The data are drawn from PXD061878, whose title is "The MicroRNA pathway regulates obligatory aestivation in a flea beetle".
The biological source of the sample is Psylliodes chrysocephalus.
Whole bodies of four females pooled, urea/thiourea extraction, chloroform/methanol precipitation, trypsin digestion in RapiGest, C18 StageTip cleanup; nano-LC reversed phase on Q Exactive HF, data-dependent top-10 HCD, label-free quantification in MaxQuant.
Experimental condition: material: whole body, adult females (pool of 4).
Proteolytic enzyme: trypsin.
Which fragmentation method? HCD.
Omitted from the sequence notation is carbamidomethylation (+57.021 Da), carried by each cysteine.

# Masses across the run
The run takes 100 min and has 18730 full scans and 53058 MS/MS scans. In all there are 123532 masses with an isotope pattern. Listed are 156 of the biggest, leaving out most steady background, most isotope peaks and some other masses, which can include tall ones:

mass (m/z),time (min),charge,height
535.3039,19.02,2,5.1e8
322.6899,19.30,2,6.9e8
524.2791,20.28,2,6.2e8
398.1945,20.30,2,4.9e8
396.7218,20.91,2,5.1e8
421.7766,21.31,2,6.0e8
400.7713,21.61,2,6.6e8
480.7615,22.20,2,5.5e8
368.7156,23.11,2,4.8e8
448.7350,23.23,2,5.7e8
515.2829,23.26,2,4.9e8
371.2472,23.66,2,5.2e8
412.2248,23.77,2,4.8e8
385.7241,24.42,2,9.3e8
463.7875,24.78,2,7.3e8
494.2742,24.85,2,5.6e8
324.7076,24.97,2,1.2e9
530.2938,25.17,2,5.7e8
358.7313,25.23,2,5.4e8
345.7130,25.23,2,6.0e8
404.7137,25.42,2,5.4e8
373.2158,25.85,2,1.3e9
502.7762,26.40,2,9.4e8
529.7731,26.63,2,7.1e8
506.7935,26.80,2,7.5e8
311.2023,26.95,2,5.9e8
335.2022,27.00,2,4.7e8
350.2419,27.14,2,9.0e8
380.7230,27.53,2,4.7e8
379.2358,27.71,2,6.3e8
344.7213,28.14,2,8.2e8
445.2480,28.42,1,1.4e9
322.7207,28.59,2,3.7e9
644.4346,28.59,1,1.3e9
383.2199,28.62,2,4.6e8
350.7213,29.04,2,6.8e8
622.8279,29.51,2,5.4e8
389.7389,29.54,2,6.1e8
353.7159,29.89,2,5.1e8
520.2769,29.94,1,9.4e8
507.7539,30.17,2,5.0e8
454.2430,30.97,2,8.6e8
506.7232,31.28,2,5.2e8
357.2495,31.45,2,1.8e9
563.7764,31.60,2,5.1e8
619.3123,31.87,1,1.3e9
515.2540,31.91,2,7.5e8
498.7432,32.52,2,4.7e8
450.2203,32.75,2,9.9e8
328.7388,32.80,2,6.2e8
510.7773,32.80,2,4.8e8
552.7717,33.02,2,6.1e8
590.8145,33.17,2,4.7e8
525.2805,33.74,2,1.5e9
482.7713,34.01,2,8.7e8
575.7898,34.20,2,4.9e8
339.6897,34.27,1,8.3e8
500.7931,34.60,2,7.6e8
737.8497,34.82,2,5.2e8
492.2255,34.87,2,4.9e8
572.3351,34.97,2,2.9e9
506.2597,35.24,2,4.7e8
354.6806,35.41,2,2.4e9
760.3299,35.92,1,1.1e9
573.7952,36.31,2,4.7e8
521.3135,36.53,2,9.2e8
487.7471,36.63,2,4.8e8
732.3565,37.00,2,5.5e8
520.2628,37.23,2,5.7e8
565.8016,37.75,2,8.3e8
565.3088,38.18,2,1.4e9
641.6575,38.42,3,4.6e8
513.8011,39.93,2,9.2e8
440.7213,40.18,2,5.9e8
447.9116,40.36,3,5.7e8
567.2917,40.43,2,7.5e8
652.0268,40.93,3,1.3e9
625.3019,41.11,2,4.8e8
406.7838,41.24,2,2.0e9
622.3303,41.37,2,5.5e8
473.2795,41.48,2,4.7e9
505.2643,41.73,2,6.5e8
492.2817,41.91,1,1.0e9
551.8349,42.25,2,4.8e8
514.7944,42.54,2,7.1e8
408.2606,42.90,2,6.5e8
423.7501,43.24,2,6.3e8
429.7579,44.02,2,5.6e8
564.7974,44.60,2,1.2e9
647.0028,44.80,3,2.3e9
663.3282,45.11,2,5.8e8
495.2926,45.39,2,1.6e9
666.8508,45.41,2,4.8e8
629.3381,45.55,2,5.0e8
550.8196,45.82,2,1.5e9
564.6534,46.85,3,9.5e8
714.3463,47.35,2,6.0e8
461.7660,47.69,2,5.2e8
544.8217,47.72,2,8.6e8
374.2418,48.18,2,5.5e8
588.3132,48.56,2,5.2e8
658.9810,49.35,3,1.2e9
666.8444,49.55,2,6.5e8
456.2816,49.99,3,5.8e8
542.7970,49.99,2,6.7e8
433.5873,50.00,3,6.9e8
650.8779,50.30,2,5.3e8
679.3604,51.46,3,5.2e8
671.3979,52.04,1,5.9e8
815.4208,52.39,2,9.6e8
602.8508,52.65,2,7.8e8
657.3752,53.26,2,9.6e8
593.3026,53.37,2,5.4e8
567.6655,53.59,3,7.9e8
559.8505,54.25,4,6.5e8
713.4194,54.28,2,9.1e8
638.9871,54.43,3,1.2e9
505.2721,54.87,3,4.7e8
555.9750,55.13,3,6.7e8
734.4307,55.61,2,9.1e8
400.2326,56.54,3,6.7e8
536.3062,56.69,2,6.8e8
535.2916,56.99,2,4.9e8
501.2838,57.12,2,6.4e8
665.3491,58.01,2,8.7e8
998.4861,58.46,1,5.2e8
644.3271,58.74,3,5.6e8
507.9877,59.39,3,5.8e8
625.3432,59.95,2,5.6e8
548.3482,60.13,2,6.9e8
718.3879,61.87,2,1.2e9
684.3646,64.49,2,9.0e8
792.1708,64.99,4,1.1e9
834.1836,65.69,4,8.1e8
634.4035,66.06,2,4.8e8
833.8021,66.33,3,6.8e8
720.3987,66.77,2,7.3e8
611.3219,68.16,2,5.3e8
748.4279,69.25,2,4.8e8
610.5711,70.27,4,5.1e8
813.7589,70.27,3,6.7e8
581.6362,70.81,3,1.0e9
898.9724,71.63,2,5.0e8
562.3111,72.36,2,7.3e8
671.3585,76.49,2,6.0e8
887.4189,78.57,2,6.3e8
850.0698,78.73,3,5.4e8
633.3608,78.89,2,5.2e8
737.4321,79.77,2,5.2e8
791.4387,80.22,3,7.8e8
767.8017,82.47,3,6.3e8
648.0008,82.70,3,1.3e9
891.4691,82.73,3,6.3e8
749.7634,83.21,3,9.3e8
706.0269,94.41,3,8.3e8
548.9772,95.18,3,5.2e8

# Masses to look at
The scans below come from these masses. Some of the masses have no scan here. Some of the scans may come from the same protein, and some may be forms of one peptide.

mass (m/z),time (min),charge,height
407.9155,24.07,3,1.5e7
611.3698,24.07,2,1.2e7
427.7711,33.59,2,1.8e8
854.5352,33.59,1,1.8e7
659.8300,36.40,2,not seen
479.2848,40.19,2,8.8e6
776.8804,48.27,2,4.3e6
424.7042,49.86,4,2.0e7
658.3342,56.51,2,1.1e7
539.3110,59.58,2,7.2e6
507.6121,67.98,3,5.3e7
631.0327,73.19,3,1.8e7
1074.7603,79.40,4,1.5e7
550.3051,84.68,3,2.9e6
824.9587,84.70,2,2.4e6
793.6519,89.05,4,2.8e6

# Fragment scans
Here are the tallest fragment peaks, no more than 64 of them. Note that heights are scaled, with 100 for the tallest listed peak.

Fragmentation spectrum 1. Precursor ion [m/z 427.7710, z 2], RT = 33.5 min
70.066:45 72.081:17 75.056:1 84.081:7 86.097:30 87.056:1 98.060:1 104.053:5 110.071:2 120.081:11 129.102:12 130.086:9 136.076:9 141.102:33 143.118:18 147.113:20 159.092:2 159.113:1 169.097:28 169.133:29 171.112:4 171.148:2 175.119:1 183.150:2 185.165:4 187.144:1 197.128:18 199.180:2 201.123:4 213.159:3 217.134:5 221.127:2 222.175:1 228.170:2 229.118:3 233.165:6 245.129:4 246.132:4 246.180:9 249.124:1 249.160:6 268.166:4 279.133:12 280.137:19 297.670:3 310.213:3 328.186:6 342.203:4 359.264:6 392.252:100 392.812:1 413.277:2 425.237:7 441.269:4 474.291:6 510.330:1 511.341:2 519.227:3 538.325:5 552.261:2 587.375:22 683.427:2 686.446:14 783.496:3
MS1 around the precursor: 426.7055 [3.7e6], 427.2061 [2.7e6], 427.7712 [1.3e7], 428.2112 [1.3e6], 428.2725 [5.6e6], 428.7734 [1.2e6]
Best hit: APVIDIVK, 99%
Protein: Large ribosomal subunit protein uL15 (PSYICH_LOCUS5998, A0A9P0CMT3)
Fragment ions:
- Imm-P, 70.066
- Imm-V, 72.081
- Imm-K-NH3, 84.081
- Imm-L/I, 86.097
- y1-H2O, 129.102
- y1-NH3, 130.086
- a2, 141.102
- y1, 147.113
- b2, 169.097
- internal PV-CO, 169.133
- internal VI-CO, 185.165
- internal PV, 197.128
- internal ID-CO, 201.123
- internal VI, 213.159
- y2-H2O, 228.170
- internal ID, 229.118
- y2, 246.180
- b3, 268.166
- internal PVI, 310.213
- internal VID, 328.186
- internal IDI, 342.203
- y3, 359.264
- y7^2, 392.252
- internal PVID, 425.237
- internal VIDI, 441.269
- y4, 474.291
- internal PVIDI, 538.325
- y5, 587.375
- y6, 686.446
- y7, 783.496

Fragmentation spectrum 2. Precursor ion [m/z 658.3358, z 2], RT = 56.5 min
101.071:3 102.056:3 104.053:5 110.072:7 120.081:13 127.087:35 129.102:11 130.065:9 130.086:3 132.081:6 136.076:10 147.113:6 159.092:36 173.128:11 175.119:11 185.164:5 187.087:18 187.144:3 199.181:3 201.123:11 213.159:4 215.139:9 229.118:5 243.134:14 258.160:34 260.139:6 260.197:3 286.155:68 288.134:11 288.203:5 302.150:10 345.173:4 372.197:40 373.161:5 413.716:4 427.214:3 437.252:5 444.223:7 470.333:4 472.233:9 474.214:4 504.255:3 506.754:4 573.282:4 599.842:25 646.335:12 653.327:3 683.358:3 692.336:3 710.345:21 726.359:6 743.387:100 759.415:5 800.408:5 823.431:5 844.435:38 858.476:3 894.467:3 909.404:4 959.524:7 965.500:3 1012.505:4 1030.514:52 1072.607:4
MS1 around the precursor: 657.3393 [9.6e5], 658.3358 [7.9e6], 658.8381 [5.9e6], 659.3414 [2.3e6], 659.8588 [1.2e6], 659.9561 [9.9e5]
Best hit: VWWTPPTCLR, 99%
Protein: Constitutive coactivator of PPAR-gamma-like protein 1 homolog (PSYICH_LOCUS257, A0A9P0G7I8)
Fragment ions:
- Imm-W, 159.092
- y1, 175.119
- a2, 258.160
- internal WT-CO, 260.139
- b2, 286.155
- internal WT, 288.134
- y2, 288.203
- y6^2, 372.197
- y7-H2O^2, 413.716
- b3, 472.233
- internal WWT, 474.214
- y8-H2O^2, 506.754
- b4, 573.282
- y5, 646.335
- y6-NH3, 726.359
- y6, 743.387
- y7, 844.435
- y8-H2O, 1012.505
- y8, 1030.514

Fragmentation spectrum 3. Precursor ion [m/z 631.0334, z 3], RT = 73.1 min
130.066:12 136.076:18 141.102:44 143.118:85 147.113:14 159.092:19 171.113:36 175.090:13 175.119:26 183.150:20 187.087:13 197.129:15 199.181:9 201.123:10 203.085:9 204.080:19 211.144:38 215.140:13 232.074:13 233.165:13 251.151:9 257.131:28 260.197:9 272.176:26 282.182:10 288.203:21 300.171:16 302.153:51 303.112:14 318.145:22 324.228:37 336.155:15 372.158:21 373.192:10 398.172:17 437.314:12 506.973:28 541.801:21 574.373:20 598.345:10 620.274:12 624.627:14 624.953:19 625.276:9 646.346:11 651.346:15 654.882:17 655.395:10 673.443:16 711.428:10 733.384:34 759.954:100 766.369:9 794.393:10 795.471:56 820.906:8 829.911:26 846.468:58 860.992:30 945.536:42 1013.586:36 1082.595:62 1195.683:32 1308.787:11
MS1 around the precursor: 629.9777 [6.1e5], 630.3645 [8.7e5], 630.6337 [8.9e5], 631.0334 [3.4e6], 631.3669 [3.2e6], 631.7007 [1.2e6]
Best hit: GLMAPLILHVLSTQEIR, 99%
Protein: Constitutive coactivator of PPAR-gamma-like protein 1 homolog (PSYICH_LOCUS257, A0A9P0G7I8)
Fragment ions:
- a2, 143.118
- b2, 171.113
- internal MA-CO, 175.090
- y1, 175.119
- internal PL-CO, 183.150
- internal LS, 201.123
- internal MA, 203.085
- internal PL, 211.144
- internal LH, 251.151
- internal APL, 282.182
- y2, 288.203
- b3, 302.153
- internal PLI, 324.228
- b4, 373.192
- internal PLIL, 437.314
- y9^2, 541.801
- internal PLILH, 574.373
- y10^2, 598.345
- y5, 646.346
- y11^2, 654.882
- internal PLILHV, 673.443
- y12^2, 711.428
- y6, 733.384
- y13^2, 759.954
- y14^2, 795.471
- y7, 846.468
- y15^2, 860.992
- y8, 945.536
- y9, 1082.595
- y10, 1195.683

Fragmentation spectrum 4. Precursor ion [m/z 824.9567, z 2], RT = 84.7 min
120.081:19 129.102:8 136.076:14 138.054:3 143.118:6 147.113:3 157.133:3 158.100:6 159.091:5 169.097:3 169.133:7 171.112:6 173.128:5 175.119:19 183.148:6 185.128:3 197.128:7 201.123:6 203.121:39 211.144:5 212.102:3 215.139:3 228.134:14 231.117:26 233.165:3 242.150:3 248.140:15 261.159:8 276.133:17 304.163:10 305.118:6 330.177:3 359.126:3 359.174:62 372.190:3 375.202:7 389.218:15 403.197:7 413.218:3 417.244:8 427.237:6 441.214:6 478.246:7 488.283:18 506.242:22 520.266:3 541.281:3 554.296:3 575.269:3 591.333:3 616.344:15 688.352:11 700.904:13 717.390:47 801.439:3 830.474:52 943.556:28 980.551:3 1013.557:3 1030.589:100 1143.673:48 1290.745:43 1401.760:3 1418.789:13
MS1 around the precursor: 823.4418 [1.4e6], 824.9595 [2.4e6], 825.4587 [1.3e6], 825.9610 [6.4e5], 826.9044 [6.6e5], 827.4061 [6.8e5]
Best hit: MVQFLSLLTQAIER, 99%
Protein: Constitutive coactivator of PPAR-gamma-like protein 1 homolog (PSYICH_LOCUS257, A0A9P0G7I8)
Fragment ions:
- Imm-F, 120.081
- internal AI-CO, 157.133
- internal LS-CO, 173.128
- y1, 175.119
- internal AI, 185.128
- internal LT-H2O, 197.128
- internal LS, 201.123
- a2, 203.121
- internal LT, 215.139
- internal VQ, 228.134
- b2, 231.117
- internal FL-CO, 233.165
- internal QF-CO, 248.140
- internal FL, 261.159
- internal QF, 276.133
- y2, 304.163
- b3, 359.174
- internal VQF, 375.202
- internal QFL, 389.218
- y3, 417.244
- a4, 478.246
- y4, 488.283
- b4, 506.242
- y5, 616.344
- b6-H2O, 688.352
- y12-H2O^2, 700.904
- y6, 717.390
- b7-H2O, 801.439
- y7, 830.474
- y8, 943.556
- y9-NH3, 1013.557
- y9, 1030.589
- y10, 1143.673
- y11, 1290.745
- y12, 1418.789

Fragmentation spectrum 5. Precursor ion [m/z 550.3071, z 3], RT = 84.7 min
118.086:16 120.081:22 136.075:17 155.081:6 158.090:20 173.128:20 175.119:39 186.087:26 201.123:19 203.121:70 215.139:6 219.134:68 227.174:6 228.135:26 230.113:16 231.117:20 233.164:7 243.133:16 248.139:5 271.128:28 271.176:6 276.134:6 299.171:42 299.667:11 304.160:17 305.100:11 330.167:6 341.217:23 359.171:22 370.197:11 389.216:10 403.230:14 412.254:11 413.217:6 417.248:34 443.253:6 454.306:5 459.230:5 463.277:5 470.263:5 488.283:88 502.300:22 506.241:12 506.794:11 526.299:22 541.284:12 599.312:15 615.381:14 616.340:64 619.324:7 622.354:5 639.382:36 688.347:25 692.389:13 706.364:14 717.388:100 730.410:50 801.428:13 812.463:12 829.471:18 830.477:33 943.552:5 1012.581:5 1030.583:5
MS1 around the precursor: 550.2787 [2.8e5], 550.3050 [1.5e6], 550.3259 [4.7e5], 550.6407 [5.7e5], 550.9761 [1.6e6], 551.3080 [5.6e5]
Same neutral mass as scan 4, in a different charge state and at about the same time. The peaks in common include scan 4's y2, y3, y4, y5, y6, y7, y8 and y9.
Best hit: MVQFLSLLTQAIER, 99%
Protein: Constitutive coactivator of PPAR-gamma-like protein 1 homolog (PSYICH_LOCUS257, A0A9P0G7I8)
Fragment ions:
- Imm-F, 120.081
- y1-NH3, 158.090
- internal LS-CO, 173.128
- y1, 175.119
- internal LS, 201.123
- a2, 203.121
- internal LT, 215.139
- internal LL, 227.174
- internal VQ, 228.135
- internal TQ, 230.113
- b2, 231.117
- internal IE, 243.133
- internal QF-CO, 248.139
- internal QF, 276.134
- y5-H2O^2, 299.667
- y2, 304.160
- b3, 359.171
- internal QFL, 389.216
- y3, 417.248
- y8-H2O^2, 463.277
- y4, 488.283
- b4, 506.241
- y9-H2O^2, 506.794
- y5-NH3, 599.312
- y5, 616.340
- b5, 619.324
- b6-H2O, 688.347
- b6, 706.364
- y6, 717.388
- b7-H2O, 801.428
- y7-H2O, 812.463
- y7, 830.477
- y8, 943.552
- y9-H2O, 1012.581
- y9, 1030.583

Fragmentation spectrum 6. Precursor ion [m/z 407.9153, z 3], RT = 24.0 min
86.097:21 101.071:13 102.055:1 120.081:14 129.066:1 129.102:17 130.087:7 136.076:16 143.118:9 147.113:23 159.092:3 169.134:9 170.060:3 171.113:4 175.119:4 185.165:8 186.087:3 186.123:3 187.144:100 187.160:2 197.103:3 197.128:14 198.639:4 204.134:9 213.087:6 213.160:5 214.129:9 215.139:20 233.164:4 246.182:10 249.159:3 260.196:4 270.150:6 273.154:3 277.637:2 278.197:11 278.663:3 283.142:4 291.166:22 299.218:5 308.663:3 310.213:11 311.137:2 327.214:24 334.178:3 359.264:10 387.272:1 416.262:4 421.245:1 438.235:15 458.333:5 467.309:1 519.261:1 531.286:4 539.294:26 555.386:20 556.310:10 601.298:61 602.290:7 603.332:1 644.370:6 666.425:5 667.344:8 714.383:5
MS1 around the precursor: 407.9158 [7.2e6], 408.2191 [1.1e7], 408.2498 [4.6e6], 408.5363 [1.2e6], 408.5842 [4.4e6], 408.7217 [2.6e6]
Best hit: GRLPDQPVIVK, 99%
Protein: Large ribosomal subunit protein uL15 (PSYICH_LOCUS5998, A0A9P0CMT3)
Fragment ions:
- Imm-L/I, 86.097
- Imm-Q, 101.071
- y1-H2O, 129.102
- y1-NH3, 130.087
- y1, 147.113
- b2-NH3, 197.103
- b2, 214.129
- y2, 246.182
- b5^2, 270.150
- y5^2, 278.197
- a3, 299.218
- internal PVI, 310.213
- b3, 327.214
- b6^2, 334.178
- y3, 359.264
- y4, 458.333
- b5, 539.294
- y5, 555.386

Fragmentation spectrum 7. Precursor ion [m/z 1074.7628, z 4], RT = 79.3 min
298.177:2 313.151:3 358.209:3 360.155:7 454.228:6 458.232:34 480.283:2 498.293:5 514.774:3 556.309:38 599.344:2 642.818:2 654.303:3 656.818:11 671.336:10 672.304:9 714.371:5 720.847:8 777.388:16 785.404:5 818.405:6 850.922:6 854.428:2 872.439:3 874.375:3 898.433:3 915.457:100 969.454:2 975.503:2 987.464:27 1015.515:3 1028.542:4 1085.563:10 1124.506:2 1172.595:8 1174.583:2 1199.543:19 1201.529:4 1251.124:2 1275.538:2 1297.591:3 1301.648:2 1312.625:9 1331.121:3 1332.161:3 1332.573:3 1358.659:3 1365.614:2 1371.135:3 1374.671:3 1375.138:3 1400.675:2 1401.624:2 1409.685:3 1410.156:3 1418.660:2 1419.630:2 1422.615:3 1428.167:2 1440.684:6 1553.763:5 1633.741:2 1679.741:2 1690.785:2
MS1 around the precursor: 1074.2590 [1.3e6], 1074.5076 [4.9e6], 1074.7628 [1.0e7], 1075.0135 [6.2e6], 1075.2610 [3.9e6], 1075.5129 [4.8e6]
Best hit: no confident match

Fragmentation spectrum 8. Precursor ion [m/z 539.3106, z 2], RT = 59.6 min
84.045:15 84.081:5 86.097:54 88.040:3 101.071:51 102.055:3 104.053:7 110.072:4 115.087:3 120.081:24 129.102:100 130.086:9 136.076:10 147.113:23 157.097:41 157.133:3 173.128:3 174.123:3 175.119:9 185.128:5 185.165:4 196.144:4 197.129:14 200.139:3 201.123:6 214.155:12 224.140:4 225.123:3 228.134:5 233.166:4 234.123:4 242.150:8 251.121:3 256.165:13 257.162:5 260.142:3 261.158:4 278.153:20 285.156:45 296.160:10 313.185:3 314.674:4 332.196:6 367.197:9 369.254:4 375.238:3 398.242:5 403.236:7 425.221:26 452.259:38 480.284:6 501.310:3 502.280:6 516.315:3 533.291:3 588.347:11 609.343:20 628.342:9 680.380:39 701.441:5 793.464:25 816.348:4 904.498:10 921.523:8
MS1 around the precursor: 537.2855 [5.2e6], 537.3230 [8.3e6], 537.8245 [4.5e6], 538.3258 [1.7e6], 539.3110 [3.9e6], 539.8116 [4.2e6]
Best hit: GVQLAALFMK, 99%
Protein: Constitutive coactivator of PPAR-gamma-like protein 1 homolog (PSYICH_LOCUS257, A0A9P0G7I8)
Fragment ions:
- Imm-Q-NH3, 84.045
- Imm-K-NH3, 84.081
- Imm-L/I, 86.097
- Imm-Q, 101.071
- Imm-M, 104.053
- Imm-F, 120.081
- a2, 129.102
- y1-NH3, 130.086
- y1, 147.113
- b2, 157.097
- internal LA-CO, 157.133
- internal LA, 185.128
- internal VQ-CO, 200.139
- internal QL-CO, 214.155
- internal VQ, 228.134
- internal LF-CO, 233.166
- internal QL, 242.150
- internal LAA, 256.165
- a3, 257.162
- y2-H2O, 260.142
- internal LF, 261.158
- y2, 278.153
- b3, 285.156
- internal QLA, 313.185
- internal ALF, 332.196
- b4, 398.242
- internal AALF, 403.236
- y3, 425.221
- y5, 609.343
- y6, 680.380
- y7, 793.464
- y8-NH3, 904.498
- y8, 921.523

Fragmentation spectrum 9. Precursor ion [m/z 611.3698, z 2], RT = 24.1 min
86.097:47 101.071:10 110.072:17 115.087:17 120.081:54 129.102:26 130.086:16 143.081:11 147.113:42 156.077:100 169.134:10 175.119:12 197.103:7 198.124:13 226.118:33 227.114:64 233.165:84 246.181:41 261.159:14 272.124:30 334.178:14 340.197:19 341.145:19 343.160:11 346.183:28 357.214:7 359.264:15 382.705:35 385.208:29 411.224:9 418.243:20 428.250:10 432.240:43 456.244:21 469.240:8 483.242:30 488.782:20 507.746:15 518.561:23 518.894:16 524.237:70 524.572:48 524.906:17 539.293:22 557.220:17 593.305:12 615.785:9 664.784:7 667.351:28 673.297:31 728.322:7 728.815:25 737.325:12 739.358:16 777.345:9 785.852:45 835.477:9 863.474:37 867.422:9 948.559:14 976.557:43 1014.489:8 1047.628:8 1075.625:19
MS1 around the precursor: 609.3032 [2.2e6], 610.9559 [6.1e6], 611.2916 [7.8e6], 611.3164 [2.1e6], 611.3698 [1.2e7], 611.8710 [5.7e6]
The same neutral mass as scan 6, at another charge and at about the same time. Shared peaks include scan 6's b5, b6^2, y1, y2 and y3.
Best hit: GRLPDQPVIVK, 99%
Protein: Large ribosomal subunit protein uL15 (PSYICH_LOCUS5998, A0A9P0CMT3)
Fragment ions:
- Imm-L/I, 86.097
- Imm-Q, 101.071
- y1-H2O, 129.102
- y1-NH3, 130.086
- y1, 147.113
- b2-NH3, 197.103
- y2, 246.181
- b6^2, 334.178
- internal PDQ, 341.145
- y3, 359.264
- b7^2, 382.705
- b8^2, 432.240
- b9^2, 488.782
- b5, 539.293
- b6, 667.351
- a8, 835.477
- b8, 863.474
- a9, 948.559
- b9, 976.557
- a10, 1047.628
- b10, 1075.625

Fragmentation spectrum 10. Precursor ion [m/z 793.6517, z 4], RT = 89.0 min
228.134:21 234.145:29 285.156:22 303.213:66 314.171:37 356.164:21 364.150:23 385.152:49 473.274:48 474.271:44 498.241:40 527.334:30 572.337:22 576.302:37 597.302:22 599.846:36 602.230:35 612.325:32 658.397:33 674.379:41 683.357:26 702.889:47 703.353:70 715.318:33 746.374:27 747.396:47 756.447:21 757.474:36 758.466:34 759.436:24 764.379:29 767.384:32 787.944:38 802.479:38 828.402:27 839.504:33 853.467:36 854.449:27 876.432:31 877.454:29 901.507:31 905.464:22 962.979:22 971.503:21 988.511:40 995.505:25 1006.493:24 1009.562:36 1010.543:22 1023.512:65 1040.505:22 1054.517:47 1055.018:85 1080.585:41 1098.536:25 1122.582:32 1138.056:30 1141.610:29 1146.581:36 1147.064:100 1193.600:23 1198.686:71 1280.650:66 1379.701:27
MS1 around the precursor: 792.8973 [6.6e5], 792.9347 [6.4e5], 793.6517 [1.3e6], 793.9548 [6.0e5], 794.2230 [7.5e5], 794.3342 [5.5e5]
Best hit: LAEYVSTLPSPSNMDALVSAVFESLEDKR selected as M+3, 55%; or LAEYVSTLPSPSN[+0.9840]MDALVSAVFESLEDKR selected as M+2, 45%
Protein: Constitutive coactivator of PPAR-gamma-like protein 1 homolog (PSYICH_LOCUS257, A0A9P0G7I8)
Fragment ions under the best match:
- y2, 303.213
- b3, 314.171
- internal AEY, 364.150
- b5, 576.302
- y10^2, 597.302
- y19^3, 703.353
- b7-H2O, 746.374
- y6, 747.396
- b7, 764.379
- y7, 876.432
- b8, 877.454
- y16^2, 905.464
- y27^3, 995.505
- y8-NH3, 1006.493
- y8, 1023.512
- y19^2, 1054.517
- y19^2+i, 1055.018
- y9, 1122.582
- y21-NH3^2, 1138.056
- y21^2, 1146.581
- y10, 1193.600
- y11, 1280.650
- y12, 1379.701

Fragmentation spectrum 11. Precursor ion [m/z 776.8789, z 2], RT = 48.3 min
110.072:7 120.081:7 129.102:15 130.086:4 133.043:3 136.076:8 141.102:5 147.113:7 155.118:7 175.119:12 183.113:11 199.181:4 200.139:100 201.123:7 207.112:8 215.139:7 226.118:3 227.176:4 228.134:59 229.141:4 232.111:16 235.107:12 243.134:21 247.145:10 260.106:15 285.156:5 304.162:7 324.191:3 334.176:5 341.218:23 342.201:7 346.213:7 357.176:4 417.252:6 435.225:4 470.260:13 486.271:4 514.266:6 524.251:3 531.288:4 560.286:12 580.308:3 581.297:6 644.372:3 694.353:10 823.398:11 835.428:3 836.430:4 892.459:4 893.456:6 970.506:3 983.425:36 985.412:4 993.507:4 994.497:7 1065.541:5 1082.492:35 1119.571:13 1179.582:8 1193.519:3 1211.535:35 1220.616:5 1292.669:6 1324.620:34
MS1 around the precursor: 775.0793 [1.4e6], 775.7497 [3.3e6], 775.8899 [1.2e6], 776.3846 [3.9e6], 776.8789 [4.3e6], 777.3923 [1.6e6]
Best hit: NILEVCENYIER selected as M+1, 99%
Protein: Constitutive coactivator of PPAR-gamma-like protein 1 homolog (PSYICH_LOCUS257, A0A9P0G7I8)
Fragment ions:
- Imm-C(cam), 133.043
- Imm-Y, 136.076
- y1, 175.119
- internal IL-CO, 199.181
- a2, 200.139
- internal LE-CO, 215.139
- internal IL, 227.176
- b2, 228.134
- internal VC-CO, 232.111
- internal LE, 243.134
- internal VC, 260.106
- y2, 304.162
- b3-NH3, 324.191
- b3, 341.218
- internal LEV, 342.201
- b4, 470.260
- y4, 580.308
- y5, 694.353
- y6, 823.398
- y7, 983.425
- y8, 1082.492
- y9-H2O, 1193.519
- y9, 1211.535
- y10, 1324.620

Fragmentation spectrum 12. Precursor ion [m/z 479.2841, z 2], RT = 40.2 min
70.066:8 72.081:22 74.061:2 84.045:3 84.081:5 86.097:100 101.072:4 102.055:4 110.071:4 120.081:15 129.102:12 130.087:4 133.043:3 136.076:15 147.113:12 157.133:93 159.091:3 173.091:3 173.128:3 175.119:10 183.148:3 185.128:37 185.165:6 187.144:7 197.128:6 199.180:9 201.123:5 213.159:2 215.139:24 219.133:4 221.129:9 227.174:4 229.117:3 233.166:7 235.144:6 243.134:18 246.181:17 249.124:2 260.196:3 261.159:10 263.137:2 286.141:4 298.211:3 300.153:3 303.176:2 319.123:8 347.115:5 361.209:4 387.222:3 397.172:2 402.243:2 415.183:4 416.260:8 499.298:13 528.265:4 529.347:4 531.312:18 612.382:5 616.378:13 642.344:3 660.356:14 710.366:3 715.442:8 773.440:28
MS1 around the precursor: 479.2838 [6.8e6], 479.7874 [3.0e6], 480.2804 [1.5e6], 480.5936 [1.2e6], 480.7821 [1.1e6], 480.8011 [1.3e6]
Best hit: AILEGLDVK, 85%
Protein: Constitutive coactivator of PPAR-gamma-like protein 1 homolog (PSYICH_LOCUS257, A0A9P0G7I8)
Fragment ions:
- Imm-V, 72.081
- Imm-E-H2O, 84.045
- Imm-K-NH3, 84.081
- Imm-L/I, 86.097
- Imm-E, 102.055
- y1-H2O, 129.102
- y1-NH3, 130.087
- y1, 147.113
- a2, 157.133
- b2, 185.128
- internal IL-CO, 199.180
- internal LD-CO, 201.123
- internal LE-CO, 215.139
- internal IL, 227.174
- internal LD, 229.117
- internal LE, 243.134
- y2, 246.181
- internal GLD, 286.141
- b3, 298.211
- internal LEG, 300.153
- y3, 361.209
- y7^2, 387.222
- internal EGLD, 415.183
- y5, 531.312
- y6-H2O, 642.344
- y6, 660.356
- y7, 773.440

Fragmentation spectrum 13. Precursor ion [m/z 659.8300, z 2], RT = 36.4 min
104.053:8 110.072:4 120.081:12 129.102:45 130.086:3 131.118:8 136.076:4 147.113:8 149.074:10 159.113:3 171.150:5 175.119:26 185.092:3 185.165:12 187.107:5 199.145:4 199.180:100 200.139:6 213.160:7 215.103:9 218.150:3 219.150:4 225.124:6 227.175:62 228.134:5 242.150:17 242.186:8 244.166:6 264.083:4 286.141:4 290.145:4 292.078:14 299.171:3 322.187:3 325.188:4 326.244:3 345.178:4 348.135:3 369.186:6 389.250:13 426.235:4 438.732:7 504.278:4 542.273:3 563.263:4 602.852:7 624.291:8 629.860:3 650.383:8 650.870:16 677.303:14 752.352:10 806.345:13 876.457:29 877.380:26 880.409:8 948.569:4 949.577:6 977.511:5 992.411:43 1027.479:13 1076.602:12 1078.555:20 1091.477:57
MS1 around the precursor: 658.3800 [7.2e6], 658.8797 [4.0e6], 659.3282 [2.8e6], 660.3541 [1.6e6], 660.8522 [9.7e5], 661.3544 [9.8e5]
Best hit: LIVDAENCLDR selected as M+1, 99%
Protein: Constitutive coactivator of PPAR-gamma-like protein 1 homolog (PSYICH_LOCUS257, A0A9P0G7I8)
Fragment ions:
- y1, 175.119
- internal IV-CO, 185.165
- internal VD-CO, 187.107
- a2, 199.180
- internal IV, 213.160
- internal VD, 215.103
- b2, 227.175
- internal VDA, 286.141
- y2, 290.145
- b3, 326.244
- y4, 563.263
- y5, 677.303
- y6, 806.345
- y7, 877.380
- y8, 992.411
- y9, 1091.477

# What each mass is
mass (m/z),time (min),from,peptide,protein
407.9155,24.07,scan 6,GRLPDQPVIVK,Large ribosomal subunit protein uL15 (A0A9P0CMT3)
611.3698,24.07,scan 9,GRLPDQPVIVK,Large ribosomal subunit protein uL15 (A0A9P0CMT3)
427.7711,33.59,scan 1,APVIDIVK,Large ribosomal subunit protein uL15 (A0A9P0CMT3)
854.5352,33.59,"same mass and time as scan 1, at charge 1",APVIDIVK,Large ribosomal subunit protein uL15 (A0A9P0CMT3)
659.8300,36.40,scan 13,LIVDAENCLDR selected as M+1,Constitutive coactivator of PPAR-gamma-like protein 1 homolog (A0A9P0G7I8)
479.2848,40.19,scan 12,AILEGLDVK,Constitutive coactivator of PPAR-gamma-like protein 1 homolog (A0A9P0G7I8)
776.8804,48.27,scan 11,NILEVCENYIER selected as M+1,Constitutive coactivator of PPAR-gamma-like protein 1 homolog (A0A9P0G7I8)
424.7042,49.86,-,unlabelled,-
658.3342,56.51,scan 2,VWWTPPTCLR,Constitutive coactivator of PPAR-gamma-like protein 1 homolog (A0A9P0G7I8)
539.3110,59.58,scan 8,GVQLAALFMK,Constitutive coactivator of PPAR-gamma-like protein 1 homolog (A0A9P0G7I8)
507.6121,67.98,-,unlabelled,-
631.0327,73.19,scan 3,GLMAPLILHVLSTQEIR,Constitutive coactivator of PPAR-gamma-like protein 1 homolog (A0A9P0G7I8)
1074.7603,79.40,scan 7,unlabelled,-
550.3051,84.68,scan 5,MVQFLSLLTQAIER,Constitutive coactivator of PPAR-gamma-like protein 1 homolog (A0A9P0G7I8)
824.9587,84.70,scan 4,MVQFLSLLTQAIER,Constitutive coactivator of PPAR-gamma-like protein 1 homolog (A0A9P0G7I8)
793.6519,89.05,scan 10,LAEYVSTLPSPSNMDALVSAVFESLEDKR selected as M+3 (uncertain),Constitutive coactivator of PPAR-gamma-like protein 1 homolog (A0A9P0G7I8)

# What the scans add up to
- Scans 1, 6 and 9: 2 peptides of Large ribosomal subunit protein uL15 (PSYICH_LOCUS5998, A0A9P0CMT3). These scans cover residues 61-68 and 78-88 of its 111 residues.
- Scans 2, 3, 4, 5, 8, 10, 11, 12 and 13: 8 peptides of Constitutive coactivator of PPAR-gamma-like protein 1 homolog (PSYICH_LOCUS257, A0A9P0G7I8). These scans cover residues 53-63, 81-94, 143-152, 283-311, 503-519, 702-711, 755-766 and 776-784 of its 1003 residues.